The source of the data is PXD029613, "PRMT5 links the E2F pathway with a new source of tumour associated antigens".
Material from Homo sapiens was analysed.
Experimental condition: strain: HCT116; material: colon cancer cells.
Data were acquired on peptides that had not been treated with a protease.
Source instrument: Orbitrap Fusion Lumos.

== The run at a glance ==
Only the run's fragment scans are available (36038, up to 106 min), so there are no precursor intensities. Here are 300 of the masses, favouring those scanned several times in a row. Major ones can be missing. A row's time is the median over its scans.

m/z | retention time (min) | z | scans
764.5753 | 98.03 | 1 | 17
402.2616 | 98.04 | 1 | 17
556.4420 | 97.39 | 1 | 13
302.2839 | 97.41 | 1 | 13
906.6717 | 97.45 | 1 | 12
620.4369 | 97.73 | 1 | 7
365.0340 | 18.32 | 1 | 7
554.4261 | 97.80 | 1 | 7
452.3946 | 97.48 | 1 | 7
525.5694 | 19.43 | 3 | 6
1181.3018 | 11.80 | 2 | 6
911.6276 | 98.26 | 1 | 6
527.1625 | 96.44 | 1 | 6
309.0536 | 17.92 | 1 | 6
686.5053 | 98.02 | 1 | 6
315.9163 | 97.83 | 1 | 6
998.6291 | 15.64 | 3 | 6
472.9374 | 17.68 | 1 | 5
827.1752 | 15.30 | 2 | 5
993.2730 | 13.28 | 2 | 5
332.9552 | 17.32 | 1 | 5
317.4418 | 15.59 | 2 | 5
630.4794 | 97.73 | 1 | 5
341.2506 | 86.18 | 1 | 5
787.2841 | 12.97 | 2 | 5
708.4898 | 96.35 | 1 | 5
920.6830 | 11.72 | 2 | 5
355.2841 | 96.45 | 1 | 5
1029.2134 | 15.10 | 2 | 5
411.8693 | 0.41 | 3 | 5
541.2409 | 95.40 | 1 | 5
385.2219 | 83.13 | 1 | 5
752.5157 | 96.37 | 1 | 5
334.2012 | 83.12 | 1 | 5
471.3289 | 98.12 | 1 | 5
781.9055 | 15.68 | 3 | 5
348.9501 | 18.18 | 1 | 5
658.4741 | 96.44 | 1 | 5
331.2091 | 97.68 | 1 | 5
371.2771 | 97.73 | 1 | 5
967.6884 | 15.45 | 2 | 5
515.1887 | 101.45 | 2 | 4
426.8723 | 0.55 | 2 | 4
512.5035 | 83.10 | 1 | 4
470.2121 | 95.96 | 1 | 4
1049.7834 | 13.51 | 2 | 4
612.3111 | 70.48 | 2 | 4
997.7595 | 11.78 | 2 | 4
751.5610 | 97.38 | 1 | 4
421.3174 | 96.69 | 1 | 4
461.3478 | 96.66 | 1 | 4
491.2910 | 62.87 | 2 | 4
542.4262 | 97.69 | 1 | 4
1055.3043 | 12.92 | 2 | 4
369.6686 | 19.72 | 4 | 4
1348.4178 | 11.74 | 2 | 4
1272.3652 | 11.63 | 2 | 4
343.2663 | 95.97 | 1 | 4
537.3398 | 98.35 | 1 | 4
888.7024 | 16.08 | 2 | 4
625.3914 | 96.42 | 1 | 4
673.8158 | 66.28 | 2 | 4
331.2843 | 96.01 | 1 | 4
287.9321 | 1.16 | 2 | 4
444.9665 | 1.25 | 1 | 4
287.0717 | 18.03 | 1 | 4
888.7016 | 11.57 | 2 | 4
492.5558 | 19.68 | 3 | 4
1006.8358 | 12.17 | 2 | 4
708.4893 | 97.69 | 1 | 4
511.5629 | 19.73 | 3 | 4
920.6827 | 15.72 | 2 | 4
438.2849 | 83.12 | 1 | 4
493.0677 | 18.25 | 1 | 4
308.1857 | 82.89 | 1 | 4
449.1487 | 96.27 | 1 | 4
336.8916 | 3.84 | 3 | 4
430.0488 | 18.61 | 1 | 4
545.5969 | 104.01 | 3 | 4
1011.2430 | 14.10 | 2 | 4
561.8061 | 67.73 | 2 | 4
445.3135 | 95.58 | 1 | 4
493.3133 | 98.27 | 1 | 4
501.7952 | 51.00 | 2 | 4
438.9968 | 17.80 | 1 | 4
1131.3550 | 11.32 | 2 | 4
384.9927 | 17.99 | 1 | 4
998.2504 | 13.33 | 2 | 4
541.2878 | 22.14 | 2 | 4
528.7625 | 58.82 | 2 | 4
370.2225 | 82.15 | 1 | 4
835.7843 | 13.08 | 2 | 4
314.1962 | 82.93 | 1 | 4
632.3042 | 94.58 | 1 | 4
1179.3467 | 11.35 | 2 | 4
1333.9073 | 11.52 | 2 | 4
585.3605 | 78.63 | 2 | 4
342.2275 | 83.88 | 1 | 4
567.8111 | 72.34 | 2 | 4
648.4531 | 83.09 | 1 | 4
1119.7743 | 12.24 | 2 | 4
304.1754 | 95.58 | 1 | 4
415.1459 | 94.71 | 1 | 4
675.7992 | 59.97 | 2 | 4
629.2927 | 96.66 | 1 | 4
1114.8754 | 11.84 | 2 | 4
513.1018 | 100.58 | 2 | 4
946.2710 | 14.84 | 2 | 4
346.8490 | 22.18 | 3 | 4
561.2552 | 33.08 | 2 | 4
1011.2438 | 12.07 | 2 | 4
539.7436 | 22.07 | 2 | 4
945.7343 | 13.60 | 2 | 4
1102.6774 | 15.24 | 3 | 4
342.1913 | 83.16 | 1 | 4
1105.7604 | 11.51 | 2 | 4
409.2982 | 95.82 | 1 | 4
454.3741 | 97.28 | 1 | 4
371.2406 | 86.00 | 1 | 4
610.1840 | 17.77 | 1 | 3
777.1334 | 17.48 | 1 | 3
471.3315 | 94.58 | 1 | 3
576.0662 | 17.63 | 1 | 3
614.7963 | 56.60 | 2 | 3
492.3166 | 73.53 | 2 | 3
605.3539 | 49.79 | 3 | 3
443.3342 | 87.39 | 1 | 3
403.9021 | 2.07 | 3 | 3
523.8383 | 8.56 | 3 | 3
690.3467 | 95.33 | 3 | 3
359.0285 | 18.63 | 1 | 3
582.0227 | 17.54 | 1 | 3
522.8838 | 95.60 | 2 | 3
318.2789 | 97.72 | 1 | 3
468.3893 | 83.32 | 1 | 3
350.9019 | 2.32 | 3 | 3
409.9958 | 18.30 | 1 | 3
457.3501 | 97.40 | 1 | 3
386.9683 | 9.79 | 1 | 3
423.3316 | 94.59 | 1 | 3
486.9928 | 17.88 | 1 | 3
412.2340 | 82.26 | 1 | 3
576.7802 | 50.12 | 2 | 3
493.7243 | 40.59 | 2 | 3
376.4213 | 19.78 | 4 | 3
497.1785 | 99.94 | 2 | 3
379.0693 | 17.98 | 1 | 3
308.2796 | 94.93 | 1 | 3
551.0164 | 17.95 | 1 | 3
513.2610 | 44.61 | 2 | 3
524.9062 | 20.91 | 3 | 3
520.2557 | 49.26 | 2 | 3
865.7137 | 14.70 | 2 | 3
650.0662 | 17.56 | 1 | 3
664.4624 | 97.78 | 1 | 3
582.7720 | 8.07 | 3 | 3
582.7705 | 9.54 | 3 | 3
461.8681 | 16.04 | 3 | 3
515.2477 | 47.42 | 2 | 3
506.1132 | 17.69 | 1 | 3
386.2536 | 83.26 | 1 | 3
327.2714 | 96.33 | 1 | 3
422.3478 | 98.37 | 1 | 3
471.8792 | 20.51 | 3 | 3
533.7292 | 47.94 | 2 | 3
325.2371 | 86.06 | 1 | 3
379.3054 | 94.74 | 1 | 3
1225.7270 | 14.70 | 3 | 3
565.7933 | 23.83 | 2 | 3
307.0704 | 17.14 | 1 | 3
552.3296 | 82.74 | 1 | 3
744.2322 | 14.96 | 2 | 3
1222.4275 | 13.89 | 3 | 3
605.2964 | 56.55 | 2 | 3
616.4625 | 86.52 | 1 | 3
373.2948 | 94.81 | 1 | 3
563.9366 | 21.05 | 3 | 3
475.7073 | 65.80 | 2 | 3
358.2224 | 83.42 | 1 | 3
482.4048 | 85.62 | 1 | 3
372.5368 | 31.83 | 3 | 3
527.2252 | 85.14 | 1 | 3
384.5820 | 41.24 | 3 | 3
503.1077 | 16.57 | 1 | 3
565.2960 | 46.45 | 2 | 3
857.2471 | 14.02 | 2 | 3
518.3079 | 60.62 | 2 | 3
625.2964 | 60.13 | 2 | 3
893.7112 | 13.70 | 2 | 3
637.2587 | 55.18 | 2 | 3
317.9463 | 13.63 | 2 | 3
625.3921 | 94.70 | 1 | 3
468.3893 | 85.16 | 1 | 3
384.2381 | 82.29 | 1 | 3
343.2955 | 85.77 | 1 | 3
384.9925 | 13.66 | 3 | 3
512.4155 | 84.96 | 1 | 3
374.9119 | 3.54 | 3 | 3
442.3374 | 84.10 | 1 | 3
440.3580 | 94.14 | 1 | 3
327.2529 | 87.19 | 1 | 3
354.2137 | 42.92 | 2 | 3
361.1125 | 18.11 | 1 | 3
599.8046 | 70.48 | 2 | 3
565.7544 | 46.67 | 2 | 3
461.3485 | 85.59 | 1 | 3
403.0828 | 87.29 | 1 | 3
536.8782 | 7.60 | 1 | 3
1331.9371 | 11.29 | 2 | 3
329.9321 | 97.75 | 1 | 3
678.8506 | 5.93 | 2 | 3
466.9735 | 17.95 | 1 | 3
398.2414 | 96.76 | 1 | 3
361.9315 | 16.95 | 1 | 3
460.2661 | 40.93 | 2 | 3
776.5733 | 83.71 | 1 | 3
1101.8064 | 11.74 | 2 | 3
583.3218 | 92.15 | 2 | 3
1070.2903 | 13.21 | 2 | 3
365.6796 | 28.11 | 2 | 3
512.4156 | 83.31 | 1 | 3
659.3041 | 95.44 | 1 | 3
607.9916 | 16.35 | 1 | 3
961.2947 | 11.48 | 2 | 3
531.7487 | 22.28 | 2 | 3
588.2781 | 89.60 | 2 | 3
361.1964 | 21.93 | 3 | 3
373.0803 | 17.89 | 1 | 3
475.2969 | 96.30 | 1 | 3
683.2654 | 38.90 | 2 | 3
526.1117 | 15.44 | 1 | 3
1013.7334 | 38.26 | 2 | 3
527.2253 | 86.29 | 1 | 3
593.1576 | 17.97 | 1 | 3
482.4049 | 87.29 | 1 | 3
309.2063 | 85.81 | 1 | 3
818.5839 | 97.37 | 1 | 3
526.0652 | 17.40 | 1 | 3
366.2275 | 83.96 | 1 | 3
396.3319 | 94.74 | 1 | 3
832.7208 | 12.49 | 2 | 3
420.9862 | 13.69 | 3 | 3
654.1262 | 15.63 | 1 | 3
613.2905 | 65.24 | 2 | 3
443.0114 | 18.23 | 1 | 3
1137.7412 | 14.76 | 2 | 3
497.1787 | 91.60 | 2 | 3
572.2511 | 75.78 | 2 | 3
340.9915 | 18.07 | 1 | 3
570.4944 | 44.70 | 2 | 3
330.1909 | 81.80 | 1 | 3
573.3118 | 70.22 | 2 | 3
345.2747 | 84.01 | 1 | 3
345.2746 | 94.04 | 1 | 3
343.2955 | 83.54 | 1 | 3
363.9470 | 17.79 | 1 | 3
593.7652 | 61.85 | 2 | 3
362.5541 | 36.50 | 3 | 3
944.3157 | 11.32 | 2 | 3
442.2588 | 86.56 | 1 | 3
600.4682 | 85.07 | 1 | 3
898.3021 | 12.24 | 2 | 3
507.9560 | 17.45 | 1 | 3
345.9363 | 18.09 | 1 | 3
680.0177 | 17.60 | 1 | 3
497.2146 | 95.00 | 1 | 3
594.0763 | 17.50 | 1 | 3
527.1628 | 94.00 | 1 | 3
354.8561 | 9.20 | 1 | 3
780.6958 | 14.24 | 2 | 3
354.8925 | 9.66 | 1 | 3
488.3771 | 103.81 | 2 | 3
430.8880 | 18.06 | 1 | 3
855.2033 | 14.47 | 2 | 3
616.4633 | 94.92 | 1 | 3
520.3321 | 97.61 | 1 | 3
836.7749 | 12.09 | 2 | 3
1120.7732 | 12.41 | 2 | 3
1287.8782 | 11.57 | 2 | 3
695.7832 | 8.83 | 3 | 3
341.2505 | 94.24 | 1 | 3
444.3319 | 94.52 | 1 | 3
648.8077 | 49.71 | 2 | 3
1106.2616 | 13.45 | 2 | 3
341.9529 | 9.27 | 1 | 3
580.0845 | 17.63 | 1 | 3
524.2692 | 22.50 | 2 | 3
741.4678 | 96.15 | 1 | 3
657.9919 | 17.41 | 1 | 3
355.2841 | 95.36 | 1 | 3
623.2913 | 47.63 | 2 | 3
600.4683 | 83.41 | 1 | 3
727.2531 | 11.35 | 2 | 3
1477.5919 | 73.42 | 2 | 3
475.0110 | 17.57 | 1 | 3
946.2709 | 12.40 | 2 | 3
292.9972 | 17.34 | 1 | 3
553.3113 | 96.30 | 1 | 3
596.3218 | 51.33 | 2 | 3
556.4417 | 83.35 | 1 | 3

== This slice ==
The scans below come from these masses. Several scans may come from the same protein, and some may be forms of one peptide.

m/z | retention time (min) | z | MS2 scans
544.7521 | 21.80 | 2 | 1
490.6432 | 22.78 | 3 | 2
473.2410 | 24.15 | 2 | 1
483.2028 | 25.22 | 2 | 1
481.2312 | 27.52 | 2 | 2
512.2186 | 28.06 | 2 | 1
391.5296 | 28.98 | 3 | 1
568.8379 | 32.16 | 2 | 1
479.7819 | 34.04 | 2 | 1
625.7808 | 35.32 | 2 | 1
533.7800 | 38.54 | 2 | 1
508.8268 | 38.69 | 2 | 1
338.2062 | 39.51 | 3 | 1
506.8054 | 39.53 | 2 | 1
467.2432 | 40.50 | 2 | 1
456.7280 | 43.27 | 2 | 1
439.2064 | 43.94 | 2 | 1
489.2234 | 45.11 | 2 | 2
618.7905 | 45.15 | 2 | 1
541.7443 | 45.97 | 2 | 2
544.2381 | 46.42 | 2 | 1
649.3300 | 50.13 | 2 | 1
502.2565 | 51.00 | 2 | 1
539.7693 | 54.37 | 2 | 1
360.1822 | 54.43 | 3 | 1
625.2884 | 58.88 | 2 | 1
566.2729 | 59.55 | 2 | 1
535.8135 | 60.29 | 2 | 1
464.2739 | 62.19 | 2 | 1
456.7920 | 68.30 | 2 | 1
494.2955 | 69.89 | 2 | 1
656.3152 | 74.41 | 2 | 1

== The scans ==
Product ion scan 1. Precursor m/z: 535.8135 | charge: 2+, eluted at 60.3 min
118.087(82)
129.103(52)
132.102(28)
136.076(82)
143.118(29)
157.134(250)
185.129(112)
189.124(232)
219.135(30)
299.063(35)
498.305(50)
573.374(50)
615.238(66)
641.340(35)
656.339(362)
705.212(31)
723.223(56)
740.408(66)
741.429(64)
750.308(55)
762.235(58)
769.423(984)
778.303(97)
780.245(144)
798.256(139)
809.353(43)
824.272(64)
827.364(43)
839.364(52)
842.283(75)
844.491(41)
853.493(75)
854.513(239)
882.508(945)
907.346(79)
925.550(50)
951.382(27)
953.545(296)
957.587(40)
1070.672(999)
Putative peptide: RLQEELIAV
Match confidence: 90%
Other contenders: EERQILLAV [5%]
From: Ecotropic viral integration site 5 protein homolog (EVI5, O60447)
Annotated peaks under the best match: 118.087 y1, 189.124 y2, 656.339 b5, 769.423 b6, 882.508 b7, 953.545 b8, 741.429 a6, 854.513 a7, 925.550 a8, 157.134 int. IA-CO, 185.129 int. IA

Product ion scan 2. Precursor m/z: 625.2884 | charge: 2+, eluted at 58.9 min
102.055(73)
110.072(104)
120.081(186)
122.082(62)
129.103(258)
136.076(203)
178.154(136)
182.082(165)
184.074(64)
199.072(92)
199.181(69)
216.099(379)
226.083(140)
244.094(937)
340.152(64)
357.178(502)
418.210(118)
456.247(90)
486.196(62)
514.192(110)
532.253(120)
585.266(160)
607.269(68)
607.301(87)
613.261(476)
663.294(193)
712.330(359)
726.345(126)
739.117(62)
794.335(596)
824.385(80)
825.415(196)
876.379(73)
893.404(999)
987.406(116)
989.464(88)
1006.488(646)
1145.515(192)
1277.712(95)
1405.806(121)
Putative peptide: NEIVMMNHVY
Match confidence: 99%
From: Microtubule-associated serine/threonine-protein kinase 3 (MAST3, O60307) (or a close relative)
Annotated peaks: 182.082 y1, 418.210 y3, 532.253 y4, 663.294 y5, 794.335 y6, 893.404 y7, 1006.488 y8, 244.094 b2, 357.178 b3, 456.247 b4, 876.379 y7-NH3, 989.464 y8-NH3, 226.083 b2-H2O, 340.152 b3-NH3, 216.099 a2, 514.192 int. MMNH, 102.055 immonium E, 110.072 immonium H, 136.076 immonium Y

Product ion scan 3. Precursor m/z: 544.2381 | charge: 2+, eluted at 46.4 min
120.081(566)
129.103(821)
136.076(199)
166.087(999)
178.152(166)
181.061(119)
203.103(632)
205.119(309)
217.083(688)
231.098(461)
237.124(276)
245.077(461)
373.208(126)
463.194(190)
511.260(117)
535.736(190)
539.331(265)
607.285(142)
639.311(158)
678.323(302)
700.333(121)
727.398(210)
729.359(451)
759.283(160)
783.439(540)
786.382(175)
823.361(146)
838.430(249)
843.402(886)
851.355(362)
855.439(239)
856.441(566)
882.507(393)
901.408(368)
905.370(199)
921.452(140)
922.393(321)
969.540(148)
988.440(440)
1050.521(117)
Putative peptide: DENGSKGYAF
Match confidence: 90%
From: Polyadenylate-binding protein 4 (PABPC4, Q13310)
Annotated peaks: 166.087 y1, 237.124 y2, 729.359 y7, 843.402 y8, 245.077 b2, 851.355 b8, 922.393 b9, 905.370 b9-NH3, 217.083 a2, 823.361 a8, 120.081 immonium F, 136.076 immonium Y

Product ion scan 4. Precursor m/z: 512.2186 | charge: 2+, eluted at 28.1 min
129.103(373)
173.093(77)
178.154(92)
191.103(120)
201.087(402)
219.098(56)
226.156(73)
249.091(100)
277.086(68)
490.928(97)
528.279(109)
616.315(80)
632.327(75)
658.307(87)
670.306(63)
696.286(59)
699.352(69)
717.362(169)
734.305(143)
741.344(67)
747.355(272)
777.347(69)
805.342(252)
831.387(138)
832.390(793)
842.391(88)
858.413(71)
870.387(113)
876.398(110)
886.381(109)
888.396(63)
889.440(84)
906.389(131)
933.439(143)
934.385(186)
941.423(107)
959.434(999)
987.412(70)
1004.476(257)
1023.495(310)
Putative peptide: M(+15.99)EDDKVAEA
Match confidence: 99%
From: Sister chromatid cohesion protein PDS5 homolog A (PDS5A, Q29RF7)
Annotated peaks: 219.098 y2, 632.327 y6, 747.355 y7, 876.398 y8, 277.086 b2, 734.305 b6, 805.342 b7, 934.385 b8, 201.087 y2-H2O, 670.306 b6-CH4SO, 741.344 b7-CH4SO, 870.387 b8-CH4SO, 249.091 a2, 777.347 a7, 906.389 a8

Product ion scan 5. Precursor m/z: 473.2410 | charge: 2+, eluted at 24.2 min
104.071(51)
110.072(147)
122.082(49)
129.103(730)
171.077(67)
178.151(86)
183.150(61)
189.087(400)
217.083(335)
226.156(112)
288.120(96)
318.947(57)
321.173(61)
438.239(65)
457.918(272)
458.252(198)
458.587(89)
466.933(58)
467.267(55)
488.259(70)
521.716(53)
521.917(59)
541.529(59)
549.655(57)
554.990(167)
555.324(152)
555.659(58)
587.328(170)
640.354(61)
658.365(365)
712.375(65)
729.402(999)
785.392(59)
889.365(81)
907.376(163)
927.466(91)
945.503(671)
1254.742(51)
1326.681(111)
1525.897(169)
Putative peptide: SEAAVRGNAA
Match confidence: 99%
From: ER membrane protein complex subunit 6 (EMC6, Q9BV81)
Annotated peaks: 488.259 y5, 587.328 y6, 658.365 y7, 729.402 y8, 217.083 b2, 288.120 b3, 785.392 b8, 321.173 y7-NH3^2, 712.375 y8-NH3, 189.087 a2

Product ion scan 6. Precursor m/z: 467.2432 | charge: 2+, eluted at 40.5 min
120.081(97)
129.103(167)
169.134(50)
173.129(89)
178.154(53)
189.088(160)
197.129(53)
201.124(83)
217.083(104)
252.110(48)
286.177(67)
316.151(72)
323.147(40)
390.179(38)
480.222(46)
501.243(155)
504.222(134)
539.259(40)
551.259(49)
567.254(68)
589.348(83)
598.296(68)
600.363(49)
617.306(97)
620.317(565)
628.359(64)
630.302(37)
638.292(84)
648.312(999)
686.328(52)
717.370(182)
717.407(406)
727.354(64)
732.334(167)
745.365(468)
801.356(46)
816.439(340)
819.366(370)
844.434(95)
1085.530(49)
Putative peptide: SEQRFPVA
Match confidence: 99%
From: Telomere-associated protein RIF1 (RIF1, Q5UIP0)
Annotated peaks: 286.177 y3, 589.348 y5, 717.407 y6, 217.083 b2, 501.243 b4, 648.312 b5, 745.365 b6, 844.434 b7, 630.302 b5-H2O, 727.354 b6-H2O, 189.088 a2, 620.317 a5, 717.370 a6, 816.439 a7, 169.134 int. PV-CO, 197.129 int. PV, 120.081 immonium F

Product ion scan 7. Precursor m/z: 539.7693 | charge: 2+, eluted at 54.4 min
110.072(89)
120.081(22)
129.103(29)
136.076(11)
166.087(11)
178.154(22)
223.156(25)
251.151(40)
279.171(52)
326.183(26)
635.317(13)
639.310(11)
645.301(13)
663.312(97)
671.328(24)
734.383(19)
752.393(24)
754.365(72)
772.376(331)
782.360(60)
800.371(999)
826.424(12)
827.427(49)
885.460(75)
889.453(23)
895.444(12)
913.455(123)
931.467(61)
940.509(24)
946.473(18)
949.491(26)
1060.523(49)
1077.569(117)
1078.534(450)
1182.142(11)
Putative peptide: EERTFHIF
Match confidence: 99%
From: Myosin-9 (MYH9, P35579)
Annotated peaks: 166.087 y1, 279.171 y2, 949.491 y7, 663.312 b5, 800.371 b6, 913.455 b7, 645.301 b5-H2O, 782.360 b6-H2O, 895.444 b7-H2O, 635.317 a5, 772.376 a6, 885.460 a7, 1078.534 parent, 223.156 int. HI-CO, 251.151 int. HI, 110.072 immonium H, 120.081 immonium F

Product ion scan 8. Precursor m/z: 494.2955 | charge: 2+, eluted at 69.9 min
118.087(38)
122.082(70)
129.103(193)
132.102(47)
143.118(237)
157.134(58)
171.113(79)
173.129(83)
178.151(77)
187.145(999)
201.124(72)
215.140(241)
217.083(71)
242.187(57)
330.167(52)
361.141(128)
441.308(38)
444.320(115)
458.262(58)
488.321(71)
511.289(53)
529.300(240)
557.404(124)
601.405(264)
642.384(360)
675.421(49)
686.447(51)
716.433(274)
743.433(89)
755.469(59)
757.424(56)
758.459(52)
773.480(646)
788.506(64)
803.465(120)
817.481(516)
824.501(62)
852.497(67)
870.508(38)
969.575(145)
Putative peptide: GLTDIRTLV
Match confidence: 99%
From: Probable E3 ubiquitin-protein ligase HERC1 (HERC1, Q15751)
Annotated peaks: 118.087 y1, 488.321 y4, 601.405 y5, 716.433 y6, 817.481 y7, 171.113 b2, 757.424 b7, 870.508 b8, 852.497 b8-H2O, 143.118 a2, 330.167 int. LTD
Likely co-fragmented peptide: TLSEIKALL, 2+, precursor 494.31. Ions: 132.102 y1, 215.140 b2, 444.320 y4, 557.404 y5, 686.447 y6, 743.433 b7, 773.480 y7

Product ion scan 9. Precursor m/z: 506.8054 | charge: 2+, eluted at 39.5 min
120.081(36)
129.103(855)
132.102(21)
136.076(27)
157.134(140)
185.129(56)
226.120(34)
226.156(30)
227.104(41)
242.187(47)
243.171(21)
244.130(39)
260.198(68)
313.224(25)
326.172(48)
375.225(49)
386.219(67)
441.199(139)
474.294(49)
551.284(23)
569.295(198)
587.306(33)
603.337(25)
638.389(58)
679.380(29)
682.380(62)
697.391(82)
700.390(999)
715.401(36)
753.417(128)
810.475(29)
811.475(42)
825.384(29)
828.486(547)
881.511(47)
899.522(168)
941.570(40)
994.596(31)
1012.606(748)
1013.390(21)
Putative peptide: ALKPEVDKL
Match confidence: 99%
From: Catenin alpha-1 (CTNNA1, P35221)
Annotated peaks: 132.102 y1, 260.198 y2, 375.225 y3, 474.294 y4, 603.337 y5, 700.390 y6, 828.486 y7, 941.570 y8, 185.129 b2, 313.224 b3, 638.389 b6, 753.417 b7, 881.511 b8, 242.187 y2-H2O, 243.171 y2-NH3, 682.380 y6-H2O, 810.475 y7-H2O, 157.134 a2, 1012.606 parent, 226.156 int. KP, 227.104 int. PE, 244.130 int. DK, 326.172 int. PEV, 441.199 int. PEVD, 569.295 int. PEVDK

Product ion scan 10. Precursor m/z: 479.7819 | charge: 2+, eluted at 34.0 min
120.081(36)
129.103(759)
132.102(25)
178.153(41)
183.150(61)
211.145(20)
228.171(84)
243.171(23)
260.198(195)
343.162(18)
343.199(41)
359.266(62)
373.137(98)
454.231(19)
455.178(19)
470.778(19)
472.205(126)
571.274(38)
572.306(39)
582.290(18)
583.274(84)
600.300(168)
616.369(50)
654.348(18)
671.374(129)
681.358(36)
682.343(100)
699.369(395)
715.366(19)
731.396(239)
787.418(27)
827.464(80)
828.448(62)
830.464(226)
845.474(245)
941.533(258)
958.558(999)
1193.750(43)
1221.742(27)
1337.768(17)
Putative peptide: KVDQEVKL
Match confidence: 99%
From: Proteasome activator complex subunit 3 (PSME3, P61289)
Annotated peaks: 132.102 y1, 260.198 y2, 359.266 y3, 616.369 y5, 731.396 y6, 830.464 y7, 228.171 b2, 343.199 b3, 600.300 b5, 699.369 b6, 827.464 b7, 243.171 y2-NH3, 211.145 b2-NH3, 454.231 b4-NH3, 582.290 b5-H2O, 583.274 b5-NH3, 681.358 b6-H2O, 682.343 b6-NH3, 572.306 a5, 671.374 a6, 470.778 parent-H2O^2, 958.558 parent, 343.162 int. VDQ, 373.137 int. DQE, 472.205 int. VDQE

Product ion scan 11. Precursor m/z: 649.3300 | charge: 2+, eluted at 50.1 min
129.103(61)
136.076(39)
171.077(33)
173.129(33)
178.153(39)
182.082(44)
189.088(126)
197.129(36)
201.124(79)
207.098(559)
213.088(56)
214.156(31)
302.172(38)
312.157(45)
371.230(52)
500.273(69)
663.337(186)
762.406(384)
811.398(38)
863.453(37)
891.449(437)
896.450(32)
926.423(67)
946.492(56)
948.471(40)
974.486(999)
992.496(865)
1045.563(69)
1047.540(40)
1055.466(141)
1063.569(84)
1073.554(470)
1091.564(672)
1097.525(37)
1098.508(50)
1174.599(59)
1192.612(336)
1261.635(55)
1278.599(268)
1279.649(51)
Putative peptide: KEIEYVETVTS
Match confidence: 99%
From: BAR/IMD domain-containing adapter protein 2-like 1 (BAIAP2L1, Q9UHR4)
Annotated peaks: 207.098 y2, 371.230 b3, 500.273 b4, 663.337 b5, 762.406 b6, 891.449 b7, 992.496 b8, 1091.564 b9, 1192.612 b10, 189.088 y2-H2O, 974.486 b8-H2O, 1073.554 b9-H2O, 1174.599 b10-H2O, 863.453 a7, 1063.569 a9, 173.129 int. TV-CO, 201.124 int. TV, 302.172 int. TVT, 136.076 immonium Y

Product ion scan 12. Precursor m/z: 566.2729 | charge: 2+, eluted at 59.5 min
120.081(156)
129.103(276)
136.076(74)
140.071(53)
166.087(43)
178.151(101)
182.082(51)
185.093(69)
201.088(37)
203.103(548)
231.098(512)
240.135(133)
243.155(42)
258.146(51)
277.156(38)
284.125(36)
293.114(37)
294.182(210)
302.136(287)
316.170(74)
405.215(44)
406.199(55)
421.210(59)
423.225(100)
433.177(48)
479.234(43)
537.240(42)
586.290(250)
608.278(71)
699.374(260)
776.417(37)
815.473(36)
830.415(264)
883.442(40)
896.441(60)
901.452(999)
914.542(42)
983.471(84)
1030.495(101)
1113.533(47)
Putative peptide: TEAMLYEKF
Match confidence: 99%
From: Polyadenylate-binding protein 4 (PABPC4, Q13310) (or a close relative)
Annotated peaks: 166.087 y1, 294.182 y2, 423.225 y3, 586.290 y4, 699.374 y5, 830.415 y6, 901.452 y7, 1030.495 y8, 231.098 b2, 302.136 b3, 433.177 b4, 277.156 y2-NH3, 405.215 y3-H2O, 406.199 y3-NH3, 883.442 y7-H2O, 284.125 b3-H2O, 203.103 a2, 201.088 int. EA, 240.135 int. EK-H2O, 258.146 int. EK, 293.114 int. YE, 316.170 int. AML, 421.210 int. YEK, 479.234 int. AMLY, 537.240 int. MLYE, 120.081 immonium F, 136.076 immonium Y

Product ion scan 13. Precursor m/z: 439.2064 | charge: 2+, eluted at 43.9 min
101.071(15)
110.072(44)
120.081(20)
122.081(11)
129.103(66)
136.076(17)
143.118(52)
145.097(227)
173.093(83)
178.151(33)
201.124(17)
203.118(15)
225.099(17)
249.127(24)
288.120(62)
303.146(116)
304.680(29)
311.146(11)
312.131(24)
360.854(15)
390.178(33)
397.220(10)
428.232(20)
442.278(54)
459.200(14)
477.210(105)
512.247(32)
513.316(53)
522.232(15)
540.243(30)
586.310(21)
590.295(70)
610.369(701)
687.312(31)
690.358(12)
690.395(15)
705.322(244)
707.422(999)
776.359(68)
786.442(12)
Putative peptide: TADISSHF
Match confidence: 99%
From: Dual specificity protein phosphatase 5 (DUSP5, Q16690)
Annotated peaks: 303.146 y2, 390.178 y3, 477.210 y4, 590.295 y5, 705.322 y6, 776.359 y7, 173.093 b2, 288.120 b3, 459.200 y4-H2O, 687.312 y6-H2O, 145.097 a2, 312.131 int. SSH, 110.072 immonium H, 120.081 immonium F

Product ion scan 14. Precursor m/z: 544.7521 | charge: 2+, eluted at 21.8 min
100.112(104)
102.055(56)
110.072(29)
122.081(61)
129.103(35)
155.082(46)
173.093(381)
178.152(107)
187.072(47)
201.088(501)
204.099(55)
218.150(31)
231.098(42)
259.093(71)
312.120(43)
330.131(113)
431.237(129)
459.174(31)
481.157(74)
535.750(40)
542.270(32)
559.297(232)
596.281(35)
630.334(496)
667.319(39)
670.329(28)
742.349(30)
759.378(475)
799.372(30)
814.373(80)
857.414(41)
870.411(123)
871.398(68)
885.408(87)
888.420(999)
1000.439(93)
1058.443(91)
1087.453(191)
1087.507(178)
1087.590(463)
Putative peptide: AEEEAQRANA
Match confidence: 99%
From: Myosin-9 (MYH9, P35579)
Annotated peaks: 204.099 y2, 431.237 y4, 559.297 y5, 630.334 y6, 759.378 y7, 888.420 y8, 201.088 b2, 330.131 b3, 459.174 b4, 814.373 b7, 885.408 b8, 187.072 y2-NH3, 542.270 y5-NH3, 742.349 y7-NH3, 870.411 y8-H2O, 871.398 y8-NH3, 1000.439 y9-NH3, 312.120 b3-H2O, 173.093 a2, 857.414 a8, 535.750 parent-H2O^2, 231.098 int. EE-CO, 259.093 int. EE, 102.055 immonium E

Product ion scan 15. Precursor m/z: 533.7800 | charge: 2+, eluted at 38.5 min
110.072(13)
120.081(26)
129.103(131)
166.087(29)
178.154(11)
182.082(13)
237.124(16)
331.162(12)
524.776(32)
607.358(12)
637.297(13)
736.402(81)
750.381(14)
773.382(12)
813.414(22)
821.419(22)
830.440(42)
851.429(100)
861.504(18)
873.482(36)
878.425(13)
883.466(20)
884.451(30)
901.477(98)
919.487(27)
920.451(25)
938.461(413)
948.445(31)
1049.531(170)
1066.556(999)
Putative peptide: KSDERLTAF
Match confidence: 99%
From: NADH dehydrogenase [ubiquinone] 1 beta subcomplex subunit 1 (NDUFB1, O75438)
Annotated peaks: 166.087 y1, 237.124 y2, 607.358 y5, 736.402 y6, 851.429 y7, 938.461 y8, 331.162 b3, 830.440 b7, 901.477 b8, 920.451 y8-H2O, 813.414 b7-NH3, 883.466 b8-H2O, 884.451 b8-NH3, 873.482 a8, 524.776 parent-H2O^2, 1066.556 parent, 120.081 immonium F

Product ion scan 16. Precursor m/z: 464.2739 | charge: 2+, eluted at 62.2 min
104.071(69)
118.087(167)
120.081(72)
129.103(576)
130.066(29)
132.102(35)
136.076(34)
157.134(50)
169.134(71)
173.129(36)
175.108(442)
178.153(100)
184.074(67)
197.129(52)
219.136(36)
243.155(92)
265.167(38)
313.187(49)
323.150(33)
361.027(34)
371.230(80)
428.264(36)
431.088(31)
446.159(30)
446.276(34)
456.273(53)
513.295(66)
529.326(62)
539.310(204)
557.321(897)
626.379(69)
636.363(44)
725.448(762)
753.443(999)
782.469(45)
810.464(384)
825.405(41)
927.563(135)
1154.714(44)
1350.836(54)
Putative peptide: RLWTPVGV
Match confidence: 99%
From: Lysophosphatidic acid phosphatase type 6 (ACP6, Q9NPH0)
Annotated peaks: 118.087 y1, 175.108 y2, 371.230 y4, 456.273 b3, 557.321 b4, 753.443 b6, 810.464 b7, 539.310 b4-H2O, 636.363 b5-H2O, 529.326 a4, 725.448 a6, 782.469 a7, 169.134 int. PV-CO, 197.129 int. PV

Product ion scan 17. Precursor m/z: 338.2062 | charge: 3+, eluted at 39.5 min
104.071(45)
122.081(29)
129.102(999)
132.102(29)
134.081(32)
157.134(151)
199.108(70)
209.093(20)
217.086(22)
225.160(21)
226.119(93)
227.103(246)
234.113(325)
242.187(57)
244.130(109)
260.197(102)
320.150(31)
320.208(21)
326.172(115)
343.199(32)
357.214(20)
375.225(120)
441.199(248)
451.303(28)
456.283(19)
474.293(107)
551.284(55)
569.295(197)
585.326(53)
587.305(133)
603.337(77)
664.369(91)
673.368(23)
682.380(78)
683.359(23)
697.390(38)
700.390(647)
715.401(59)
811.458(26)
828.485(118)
Same neutral mass as scan 9, in a different charge state and at about the same time. The peaks in common include scan 9's y1, y2, y3, y4, y5, y6 and y7.
Putative peptide: ALKPEVDKL
Match confidence: 95%
From: Catenin alpha-1 (CTNNA1, P35221)
Annotated peaks: 132.102 y1, 260.197 y2, 375.225 y3, 474.293 y4, 603.337 y5, 700.390 y6, 828.485 y7, 242.187 y2-H2O, 357.214 y3-H2O, 456.283 y4-H2O, 585.326 y5-H2O, 682.380 y6-H2O, 683.359 y6-NH3, 811.458 y7-NH3, 157.134 a2, 326.172 int. PEV, 343.199 int. VDK, 441.199 int. PEVD, 569.295 int. PEVDK

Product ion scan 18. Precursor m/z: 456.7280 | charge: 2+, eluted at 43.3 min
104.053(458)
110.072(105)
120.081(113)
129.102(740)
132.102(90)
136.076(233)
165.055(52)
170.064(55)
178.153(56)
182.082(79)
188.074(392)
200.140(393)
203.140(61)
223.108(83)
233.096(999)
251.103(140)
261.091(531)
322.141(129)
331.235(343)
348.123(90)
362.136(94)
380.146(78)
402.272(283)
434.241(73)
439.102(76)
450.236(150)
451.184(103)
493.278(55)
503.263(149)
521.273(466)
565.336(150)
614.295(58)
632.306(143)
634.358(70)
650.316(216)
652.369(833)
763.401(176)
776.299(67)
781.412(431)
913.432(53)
Putative peptide: MESYAKAL
Match confidence: 99%
From: T-complex protein 1 subunit beta (CCT2, P78371)
Annotated peaks: 132.102 y1, 203.140 y2, 331.235 y3, 402.272 y4, 565.336 y5, 652.369 y6, 781.412 y7, 261.091 b2, 348.123 b3, 634.358 y6-H2O, 763.401 y7-H2O, 233.096 a2, 200.140 int. AK, 223.108 int. SY-CO, 251.103 int. SY, 322.141 int. SYA, 362.136 int. ESY-H2O, 380.146 int. ESY, 434.241 int. YAKA, 450.236 int. SYAK, 451.184 int. ESYA, 104.053 immonium M, 136.076 immonium Y

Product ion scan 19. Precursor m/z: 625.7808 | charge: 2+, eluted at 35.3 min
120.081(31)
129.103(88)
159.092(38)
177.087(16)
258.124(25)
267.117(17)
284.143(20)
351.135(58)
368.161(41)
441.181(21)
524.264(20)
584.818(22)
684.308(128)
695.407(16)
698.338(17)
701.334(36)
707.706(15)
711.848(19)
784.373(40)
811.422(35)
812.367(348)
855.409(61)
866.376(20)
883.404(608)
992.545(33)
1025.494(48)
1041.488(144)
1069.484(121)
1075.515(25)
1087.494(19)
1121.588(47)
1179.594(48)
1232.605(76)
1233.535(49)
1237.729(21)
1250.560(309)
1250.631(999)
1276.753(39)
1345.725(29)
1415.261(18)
Putative peptide: RTDSSHQAWY
Match confidence: 90%
From: Ras GTPase-activating protein 2 (RASA2, Q15283)
Annotated peaks: 368.161 y2, 684.308 b6, 812.367 b7, 883.404 b8, 1069.484 b9, 866.376 b8-NH3, 784.373 a7, 855.409 a8, 1041.488 a9, 1250.560 parent, 159.092 immonium W

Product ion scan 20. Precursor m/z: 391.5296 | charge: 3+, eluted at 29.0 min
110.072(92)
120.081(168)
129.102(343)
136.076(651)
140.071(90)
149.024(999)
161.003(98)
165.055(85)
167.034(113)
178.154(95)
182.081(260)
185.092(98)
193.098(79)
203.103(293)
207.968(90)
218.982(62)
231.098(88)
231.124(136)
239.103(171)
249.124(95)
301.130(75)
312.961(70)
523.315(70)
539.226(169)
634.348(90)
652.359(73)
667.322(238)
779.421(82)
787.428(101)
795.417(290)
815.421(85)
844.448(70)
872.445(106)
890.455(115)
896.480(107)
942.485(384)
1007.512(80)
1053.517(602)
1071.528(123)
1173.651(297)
Putative peptide: TEFKKHYGY
Match confidence: 99%
From: Annexin A3 (ANXA3, P12429)
Annotated peaks: 182.081 y1, 239.103 y2, 539.226 y4, 667.322 y5, 795.417 y6, 942.485 y7, 1071.528 y8, 231.098 b2, 1053.517 y8-H2O, 203.103 a2, 301.130 int. HY, 110.072 immonium H, 120.081 immonium F, 136.076 immonium Y

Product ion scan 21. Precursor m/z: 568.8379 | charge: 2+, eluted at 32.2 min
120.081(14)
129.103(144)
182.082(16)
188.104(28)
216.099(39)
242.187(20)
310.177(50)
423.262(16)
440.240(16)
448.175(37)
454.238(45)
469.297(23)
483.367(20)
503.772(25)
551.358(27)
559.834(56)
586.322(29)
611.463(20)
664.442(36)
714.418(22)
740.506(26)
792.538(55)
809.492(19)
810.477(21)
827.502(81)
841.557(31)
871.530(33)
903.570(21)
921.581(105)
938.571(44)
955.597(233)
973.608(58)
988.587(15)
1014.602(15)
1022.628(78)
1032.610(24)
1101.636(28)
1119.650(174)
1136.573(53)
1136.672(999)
Putative peptide: NTEKLKLKY
Match confidence: 99%
From: 26S proteasome non-ATPase regulatory subunit 12 (PSMD12, O00232)
Annotated peaks: 182.082 y1, 310.177 y2, 423.262 y3, 551.358 y4, 664.442 y5, 792.538 y6, 921.581 y7, 1022.628 y8, 216.099 b2, 586.322 b5, 714.418 b6, 827.502 b7, 955.597 b8, 903.570 y7-H2O, 809.492 b7-H2O, 810.477 b7-NH3, 938.571 b8-NH3, 469.297 b8-H2O^2, 188.104 a2, 559.834 parent-H2O^2, 1136.672 parent, 483.367 int. KLKL

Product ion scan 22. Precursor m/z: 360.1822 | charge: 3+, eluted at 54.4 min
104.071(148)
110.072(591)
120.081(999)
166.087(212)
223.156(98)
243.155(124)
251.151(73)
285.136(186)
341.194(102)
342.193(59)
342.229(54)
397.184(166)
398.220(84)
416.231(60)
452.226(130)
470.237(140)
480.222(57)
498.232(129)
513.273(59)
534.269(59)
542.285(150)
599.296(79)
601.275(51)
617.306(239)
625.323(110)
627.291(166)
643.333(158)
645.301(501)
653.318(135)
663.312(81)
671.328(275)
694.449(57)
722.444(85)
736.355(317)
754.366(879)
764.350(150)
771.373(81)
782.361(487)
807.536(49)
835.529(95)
Putative peptide: EERTFHIF
Match confidence: 90%
From: Myosin-9 (MYH9, P35579)
Annotated peaks: 166.087 y1, 416.231 y3, 663.312 b5, 398.220 y3-H2O, 397.184 b3-H2O, 498.232 b4-H2O, 645.301 b5-H2O, 782.361 b6-H2O, 223.156 int. HI-CO, 251.151 int. HI, 285.136 int. FH, 534.269 int. ERTF, 542.285 int. RTFH, 110.072 immonium H, 120.081 immonium F

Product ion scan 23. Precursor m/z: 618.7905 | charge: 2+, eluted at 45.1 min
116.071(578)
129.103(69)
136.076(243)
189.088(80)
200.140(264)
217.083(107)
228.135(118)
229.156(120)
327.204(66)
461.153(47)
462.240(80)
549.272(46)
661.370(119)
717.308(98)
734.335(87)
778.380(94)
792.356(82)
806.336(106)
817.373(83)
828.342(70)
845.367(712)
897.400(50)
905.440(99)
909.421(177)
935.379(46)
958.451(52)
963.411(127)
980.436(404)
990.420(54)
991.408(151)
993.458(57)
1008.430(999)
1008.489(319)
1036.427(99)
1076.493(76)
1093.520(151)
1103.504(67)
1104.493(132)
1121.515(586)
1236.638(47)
Putative peptide: SEDEKQQYLP
Match confidence: 99%
From: Sister chromatid cohesion protein PDS5 homolog A (PDS5A, Q29RF7)
Annotated peaks: 116.071 y1, 229.156 y2, 217.083 b2, 461.153 b4, 717.308 b6, 845.367 b7, 1008.430 b8, 1121.515 b9, 828.342 b7-NH3, 990.420 b8-H2O, 991.408 b8-NH3, 1103.504 b9-H2O, 1104.493 b9-NH3, 189.088 a2, 817.373 a7, 980.436 a8, 1093.520 a9, 136.076 immonium Y

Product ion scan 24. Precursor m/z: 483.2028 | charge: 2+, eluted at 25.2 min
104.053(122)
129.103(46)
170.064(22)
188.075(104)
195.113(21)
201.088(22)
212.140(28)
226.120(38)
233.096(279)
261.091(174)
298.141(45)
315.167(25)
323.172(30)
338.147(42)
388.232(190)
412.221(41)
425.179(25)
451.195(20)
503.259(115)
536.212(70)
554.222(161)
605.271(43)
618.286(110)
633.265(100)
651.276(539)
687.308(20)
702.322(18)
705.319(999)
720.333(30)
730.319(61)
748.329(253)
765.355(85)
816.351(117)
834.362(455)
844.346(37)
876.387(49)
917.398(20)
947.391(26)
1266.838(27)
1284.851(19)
Putative peptide: MESDDARAA
Match confidence: 99%
From: Protein phosphatase 1 regulatory subunit 14B (PPP1R14B, Q96C90)
Annotated peaks: 388.232 y4, 503.259 y5, 618.286 y6, 705.319 y7, 834.362 y8, 261.091 b2, 687.308 y7-H2O, 816.351 y8-H2O, 233.096 a2, 104.053 immonium M
Likely co-fragmented peptide: AEHSEPPQA, 2+, precursor 483.22. Ions: 201.088 b2, 315.167 y3, 338.147 b3, 412.221 y4, 425.179 b4, 554.222 b5, 651.276 b6, 748.329 b7, 765.355 y7, 876.387 b8

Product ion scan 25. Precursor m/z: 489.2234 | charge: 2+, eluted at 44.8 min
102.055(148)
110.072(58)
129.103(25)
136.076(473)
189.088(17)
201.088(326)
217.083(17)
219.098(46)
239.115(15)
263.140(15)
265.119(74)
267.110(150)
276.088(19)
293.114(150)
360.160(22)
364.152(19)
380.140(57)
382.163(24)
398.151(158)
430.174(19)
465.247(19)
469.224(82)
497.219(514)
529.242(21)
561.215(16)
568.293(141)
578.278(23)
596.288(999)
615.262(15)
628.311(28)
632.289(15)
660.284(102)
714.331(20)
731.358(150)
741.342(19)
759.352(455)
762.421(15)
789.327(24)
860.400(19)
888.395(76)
Putative peptide: HEMVVYEA
Match confidence: 99%
From: Coatomer subunit gamma-1 (COPG1, Q9Y678)
Annotated peaks: 219.098 y2, 382.163 y3, 267.110 b2, 398.151 b3, 497.219 b4, 596.288 b5, 759.352 b6, 888.395 b7, 201.088 y2-H2O, 364.152 y3-H2O, 380.140 b3-H2O, 578.278 b5-H2O, 741.342 b6-H2O, 239.115 a2, 469.224 a4, 568.293 a5, 731.358 a6, 860.400 a7, 263.140 int. VY, 265.119 int. YE-CO, 293.114 int. YE, 360.160 int. EMV, 102.055 immonium E, 110.072 immonium H, 136.076 immonium Y

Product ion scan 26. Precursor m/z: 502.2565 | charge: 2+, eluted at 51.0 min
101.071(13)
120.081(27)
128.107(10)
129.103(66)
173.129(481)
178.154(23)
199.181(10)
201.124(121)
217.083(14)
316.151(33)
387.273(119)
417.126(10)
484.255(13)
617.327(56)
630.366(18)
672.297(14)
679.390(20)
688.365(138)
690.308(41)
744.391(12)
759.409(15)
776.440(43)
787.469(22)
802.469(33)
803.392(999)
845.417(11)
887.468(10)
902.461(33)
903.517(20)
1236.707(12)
Putative peptide: TVDADDVRL
Match confidence: 99%
From: Transcription initiation factor TFIID subunit 9 (TAF9, Q16594)
Annotated peaks: 387.273 y3, 617.327 y5, 688.365 y6, 803.392 y7, 902.461 y8, 201.124 b2, 316.151 b3, 173.129 a2, 417.126 int. DADD

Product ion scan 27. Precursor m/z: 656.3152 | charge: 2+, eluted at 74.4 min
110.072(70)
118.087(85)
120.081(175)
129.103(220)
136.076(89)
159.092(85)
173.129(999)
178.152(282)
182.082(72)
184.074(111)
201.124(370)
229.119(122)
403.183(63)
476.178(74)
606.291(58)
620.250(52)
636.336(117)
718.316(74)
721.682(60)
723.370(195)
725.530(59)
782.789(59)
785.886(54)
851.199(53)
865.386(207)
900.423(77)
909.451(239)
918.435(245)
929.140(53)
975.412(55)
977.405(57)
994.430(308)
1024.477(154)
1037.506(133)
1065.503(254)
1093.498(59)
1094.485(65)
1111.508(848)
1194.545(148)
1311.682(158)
Putative peptide: SISDWSKNFEV
Match confidence: 99%
From: Apoptosis-resistant E3 ubiquitin protein ligase 1 (AREL1, O15033)
Annotated peaks: 118.087 y1, 636.336 y5, 723.370 y6, 909.451 y7, 1024.477 y8, 1111.508 y9, 201.124 b2, 403.183 b4, 918.435 b8, 1065.503 b9, 1194.545 b10, 229.119 y2-H2O, 1093.498 y9-H2O, 1094.485 y9-NH3, 900.423 b8-H2O, 173.129 a2, 1037.506 a9, 476.178 int. SDWS, 120.081 immonium F, 159.092 immonium W

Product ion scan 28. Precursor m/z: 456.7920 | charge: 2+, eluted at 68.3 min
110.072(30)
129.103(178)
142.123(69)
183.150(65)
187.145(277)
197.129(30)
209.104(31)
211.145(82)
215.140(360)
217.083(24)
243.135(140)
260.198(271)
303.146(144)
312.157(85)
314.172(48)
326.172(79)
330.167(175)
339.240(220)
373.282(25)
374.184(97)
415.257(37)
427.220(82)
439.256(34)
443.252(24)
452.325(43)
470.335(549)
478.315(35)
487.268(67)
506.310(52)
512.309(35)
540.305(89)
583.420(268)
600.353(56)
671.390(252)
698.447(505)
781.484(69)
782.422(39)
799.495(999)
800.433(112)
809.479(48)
Putative peptide: ITDLPIKL
Match confidence: 99%
From: 26S proteasome non-ATPase regulatory subunit 12 (PSMD12, O00232)
Annotated peaks: 260.198 y2, 373.282 y3, 470.335 y4, 583.420 y5, 698.447 y6, 799.495 y7, 215.140 b2, 330.167 b3, 443.252 b4, 540.305 b5, 781.484 b7, 452.325 y4-H2O, 197.129 b2-H2O, 312.157 b3-H2O, 187.145 a2, 415.257 a4, 512.309 a5, 183.150 int. LP-CO, 211.145 int. LP, 217.083 int. TD, 326.172 int. DLP, 339.240 int. PIK, 427.220 int. TDLP, 439.256 int. DLPI
Likely co-fragmented peptide: LEAIAHFL, 2+, precursor 457.26. Ions: 243.135 b2, 314.172 b3, 487.268 y4, 600.353 y5, 671.390 y6, 782.422 b7, 800.433 y7

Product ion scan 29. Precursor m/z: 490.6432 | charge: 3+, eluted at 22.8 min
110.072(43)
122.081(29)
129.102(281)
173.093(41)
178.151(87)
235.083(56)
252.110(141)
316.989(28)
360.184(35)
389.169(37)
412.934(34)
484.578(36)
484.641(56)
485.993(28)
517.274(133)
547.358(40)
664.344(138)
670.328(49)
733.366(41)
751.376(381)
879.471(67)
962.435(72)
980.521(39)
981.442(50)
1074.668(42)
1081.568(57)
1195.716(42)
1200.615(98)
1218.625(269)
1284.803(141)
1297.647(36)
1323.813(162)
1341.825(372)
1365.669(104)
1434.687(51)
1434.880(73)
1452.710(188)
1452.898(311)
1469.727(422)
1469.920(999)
Putative peptide: KGPLATGGIKKSGKK
Match confidence: 70%
From: Translation machinery-associated protein 7B (TMA7B, A0A024R1R8) (or a close relative), if the peptide is right
Annotated peaks: 547.358 y5, 1074.668 y11, 1284.803 y13, 1341.825 y14, 1195.716 b13, 1323.813 b14, 129.102 y1-H2O, 484.641 parent-H2O^3, 1469.920 parent

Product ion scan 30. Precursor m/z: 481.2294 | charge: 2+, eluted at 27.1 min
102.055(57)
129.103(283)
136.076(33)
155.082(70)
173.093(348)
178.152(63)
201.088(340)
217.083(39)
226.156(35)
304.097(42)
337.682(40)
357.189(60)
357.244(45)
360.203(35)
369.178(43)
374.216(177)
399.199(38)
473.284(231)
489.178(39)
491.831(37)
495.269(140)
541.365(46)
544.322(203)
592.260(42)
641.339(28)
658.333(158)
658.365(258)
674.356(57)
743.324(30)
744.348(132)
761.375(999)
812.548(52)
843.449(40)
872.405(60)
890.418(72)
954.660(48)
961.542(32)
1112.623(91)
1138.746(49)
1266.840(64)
Putative peptide: AECNAVRQA
Match confidence: 99%
From: Catenin alpha-1 (CTNNA1, P35221) (or a close relative)
Annotated peaks: 374.216 y3, 473.284 y4, 544.322 y5, 658.365 y6, 761.375 y7, 890.418 y8, 201.088 b2, 304.097 b3, 489.178 b5, 744.348 b7, 872.405 b8, 357.189 y3-NH3, 641.339 y6-NH3, 173.093 a2, 102.055 immonium E

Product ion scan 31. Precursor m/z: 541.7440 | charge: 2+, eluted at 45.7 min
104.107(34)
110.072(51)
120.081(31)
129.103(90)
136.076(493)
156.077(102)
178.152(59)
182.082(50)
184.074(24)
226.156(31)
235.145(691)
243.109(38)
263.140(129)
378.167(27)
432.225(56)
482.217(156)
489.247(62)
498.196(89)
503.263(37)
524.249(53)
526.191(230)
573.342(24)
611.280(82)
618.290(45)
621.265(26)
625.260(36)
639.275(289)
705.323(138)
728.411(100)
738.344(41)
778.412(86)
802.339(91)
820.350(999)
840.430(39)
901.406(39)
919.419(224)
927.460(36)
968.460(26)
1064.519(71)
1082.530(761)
Putative peptide: YVDSEGHLY
Match confidence: 99%
From: Caveolin-1 (CAV1, Q03135)
Annotated peaks: 182.082 y1, 432.225 y3, 489.247 y4, 618.290 y5, 705.323 y6, 820.350 y7, 919.419 y8, 263.140 b2, 378.167 b3, 901.406 b8, 802.339 y7-H2O, 235.145 a2, 110.072 immonium H, 136.076 immonium Y

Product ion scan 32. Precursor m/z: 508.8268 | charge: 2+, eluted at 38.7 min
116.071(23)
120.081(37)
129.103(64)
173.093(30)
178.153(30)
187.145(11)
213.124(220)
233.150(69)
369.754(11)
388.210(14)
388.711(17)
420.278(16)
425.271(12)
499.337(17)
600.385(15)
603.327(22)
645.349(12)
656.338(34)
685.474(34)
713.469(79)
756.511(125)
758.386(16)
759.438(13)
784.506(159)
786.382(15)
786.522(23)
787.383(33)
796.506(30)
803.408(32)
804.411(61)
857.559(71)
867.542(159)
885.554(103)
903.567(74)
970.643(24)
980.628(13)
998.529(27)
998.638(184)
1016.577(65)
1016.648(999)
Putative peptide: RLTKTLATI
Match confidence: 99%
From: 26S proteasome non-ATPase regulatory subunit 12 (PSMD12, O00232)
Annotated peaks: 233.150 y2, 499.337 b4, 600.385 b5, 713.469 b6, 784.506 b7, 885.554 b8, 867.542 b8-H2O, 685.474 a6, 756.511 a7, 857.559 a8, 1016.648 parent

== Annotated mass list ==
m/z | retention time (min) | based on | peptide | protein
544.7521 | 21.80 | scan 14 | AEEEAQRANA | MYH9
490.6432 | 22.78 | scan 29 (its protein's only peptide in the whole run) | KGPLATGGIKKSGKK (uncertain) | TMA7B (or a close relative), if the peptide is right (rests on one peptide)
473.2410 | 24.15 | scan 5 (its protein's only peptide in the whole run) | SEAAVRGNAA | EMC6 (rests on one peptide)
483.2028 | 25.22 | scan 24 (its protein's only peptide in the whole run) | MESDDARAA | PPP1R14B (rests on one peptide)
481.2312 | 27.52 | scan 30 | AECNAVRQA | CTNNA1 (or a close relative)
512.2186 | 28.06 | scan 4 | M(+15.99)EDDKVAEA | PDS5A
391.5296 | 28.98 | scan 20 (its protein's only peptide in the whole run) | TEFKKHYGY | ANXA3 (rests on one peptide)
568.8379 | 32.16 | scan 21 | NTEKLKLKY | PSMD12
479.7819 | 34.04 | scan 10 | KVDQEVKL | PSME3
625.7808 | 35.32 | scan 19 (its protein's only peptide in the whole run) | RTDSSHQAWY | RASA2 (rests on one peptide)
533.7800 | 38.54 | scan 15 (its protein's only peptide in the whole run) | KSDERLTAF | NDUFB1 (rests on one peptide)
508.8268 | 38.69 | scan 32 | RLTKTLATI | PSMD12
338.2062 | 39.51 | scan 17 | ALKPEVDKL | CTNNA1
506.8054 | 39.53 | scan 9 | ALKPEVDKL | CTNNA1
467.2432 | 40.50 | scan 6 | SEQRFPVA | RIF1
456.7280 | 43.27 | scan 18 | MESYAKAL | CCT2
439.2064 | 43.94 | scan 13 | TADISSHF | DUSP5
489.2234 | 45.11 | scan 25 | HEMVVYEA | COPG1
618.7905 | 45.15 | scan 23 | SEDEKQQYLP | PDS5A
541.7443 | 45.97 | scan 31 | YVDSEGHLY | CAV1
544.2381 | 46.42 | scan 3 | DENGSKGYAF | PABPC4
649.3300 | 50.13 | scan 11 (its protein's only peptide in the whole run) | KEIEYVETVTS | BAIAP2L1 (rests on one peptide)
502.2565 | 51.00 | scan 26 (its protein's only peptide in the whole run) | TVDADDVRL | TAF9 (rests on one peptide)
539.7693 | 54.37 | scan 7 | EERTFHIF | MYH9
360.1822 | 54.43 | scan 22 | EERTFHIF | MYH9
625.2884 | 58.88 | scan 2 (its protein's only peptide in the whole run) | NEIVMMNHVY | MAST3 (or a close relative) (rests on one peptide)
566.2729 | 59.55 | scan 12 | TEAMLYEKF | PABPC4 (or a close relative)
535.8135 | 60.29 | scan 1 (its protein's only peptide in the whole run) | RLQEELIAV | EVI5 (rests on one peptide)
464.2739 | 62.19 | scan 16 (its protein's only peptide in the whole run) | RLWTPVGV | ACP6 (rests on one peptide)
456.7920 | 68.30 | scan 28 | ITDLPIKL | PSMD12
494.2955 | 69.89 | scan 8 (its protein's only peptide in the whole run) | GLTDIRTLV | HERC1 (rests on one peptide)
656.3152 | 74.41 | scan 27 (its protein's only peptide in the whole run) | SISDWSKNFEV | AREL1 (rests on one peptide)

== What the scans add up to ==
- Scans 3 and 12: 2 peptides of Polyadenylate-binding protein 4 (PABPC4, Q13310). These scans cover residues 23-31 and 133-142 of its 644 residues. 1 of the peptides could also come from a close relative.
- Scans 4 and 23: 2 peptides of Sister chromatid cohesion protein PDS5 homolog A (PDS5A, Q29RF7). These scans cover residues 59-68 and 689-697 of its 1337 residues.
- Scans 7, 14 and 22: 2 peptides of Myosin-9 (MYH9, P35579). These scans cover residues 270-277 and 1882-1891 of its 1960 residues.
- Scans 9, 17 and 30: 2 peptides of Catenin alpha-1 (CTNNA1, P35221). These scans cover residues 179-187 and 335-343 of its 906 residues. 1 of the peptides could also come from a close relative.
- Scans 21, 28 and 32: 3 peptides of 26S proteasome non-ATPase regulatory subunit 12 (PSMD12, O00232). These scans cover residues 115-122, 144-152 and 218-226 of its 456 residues.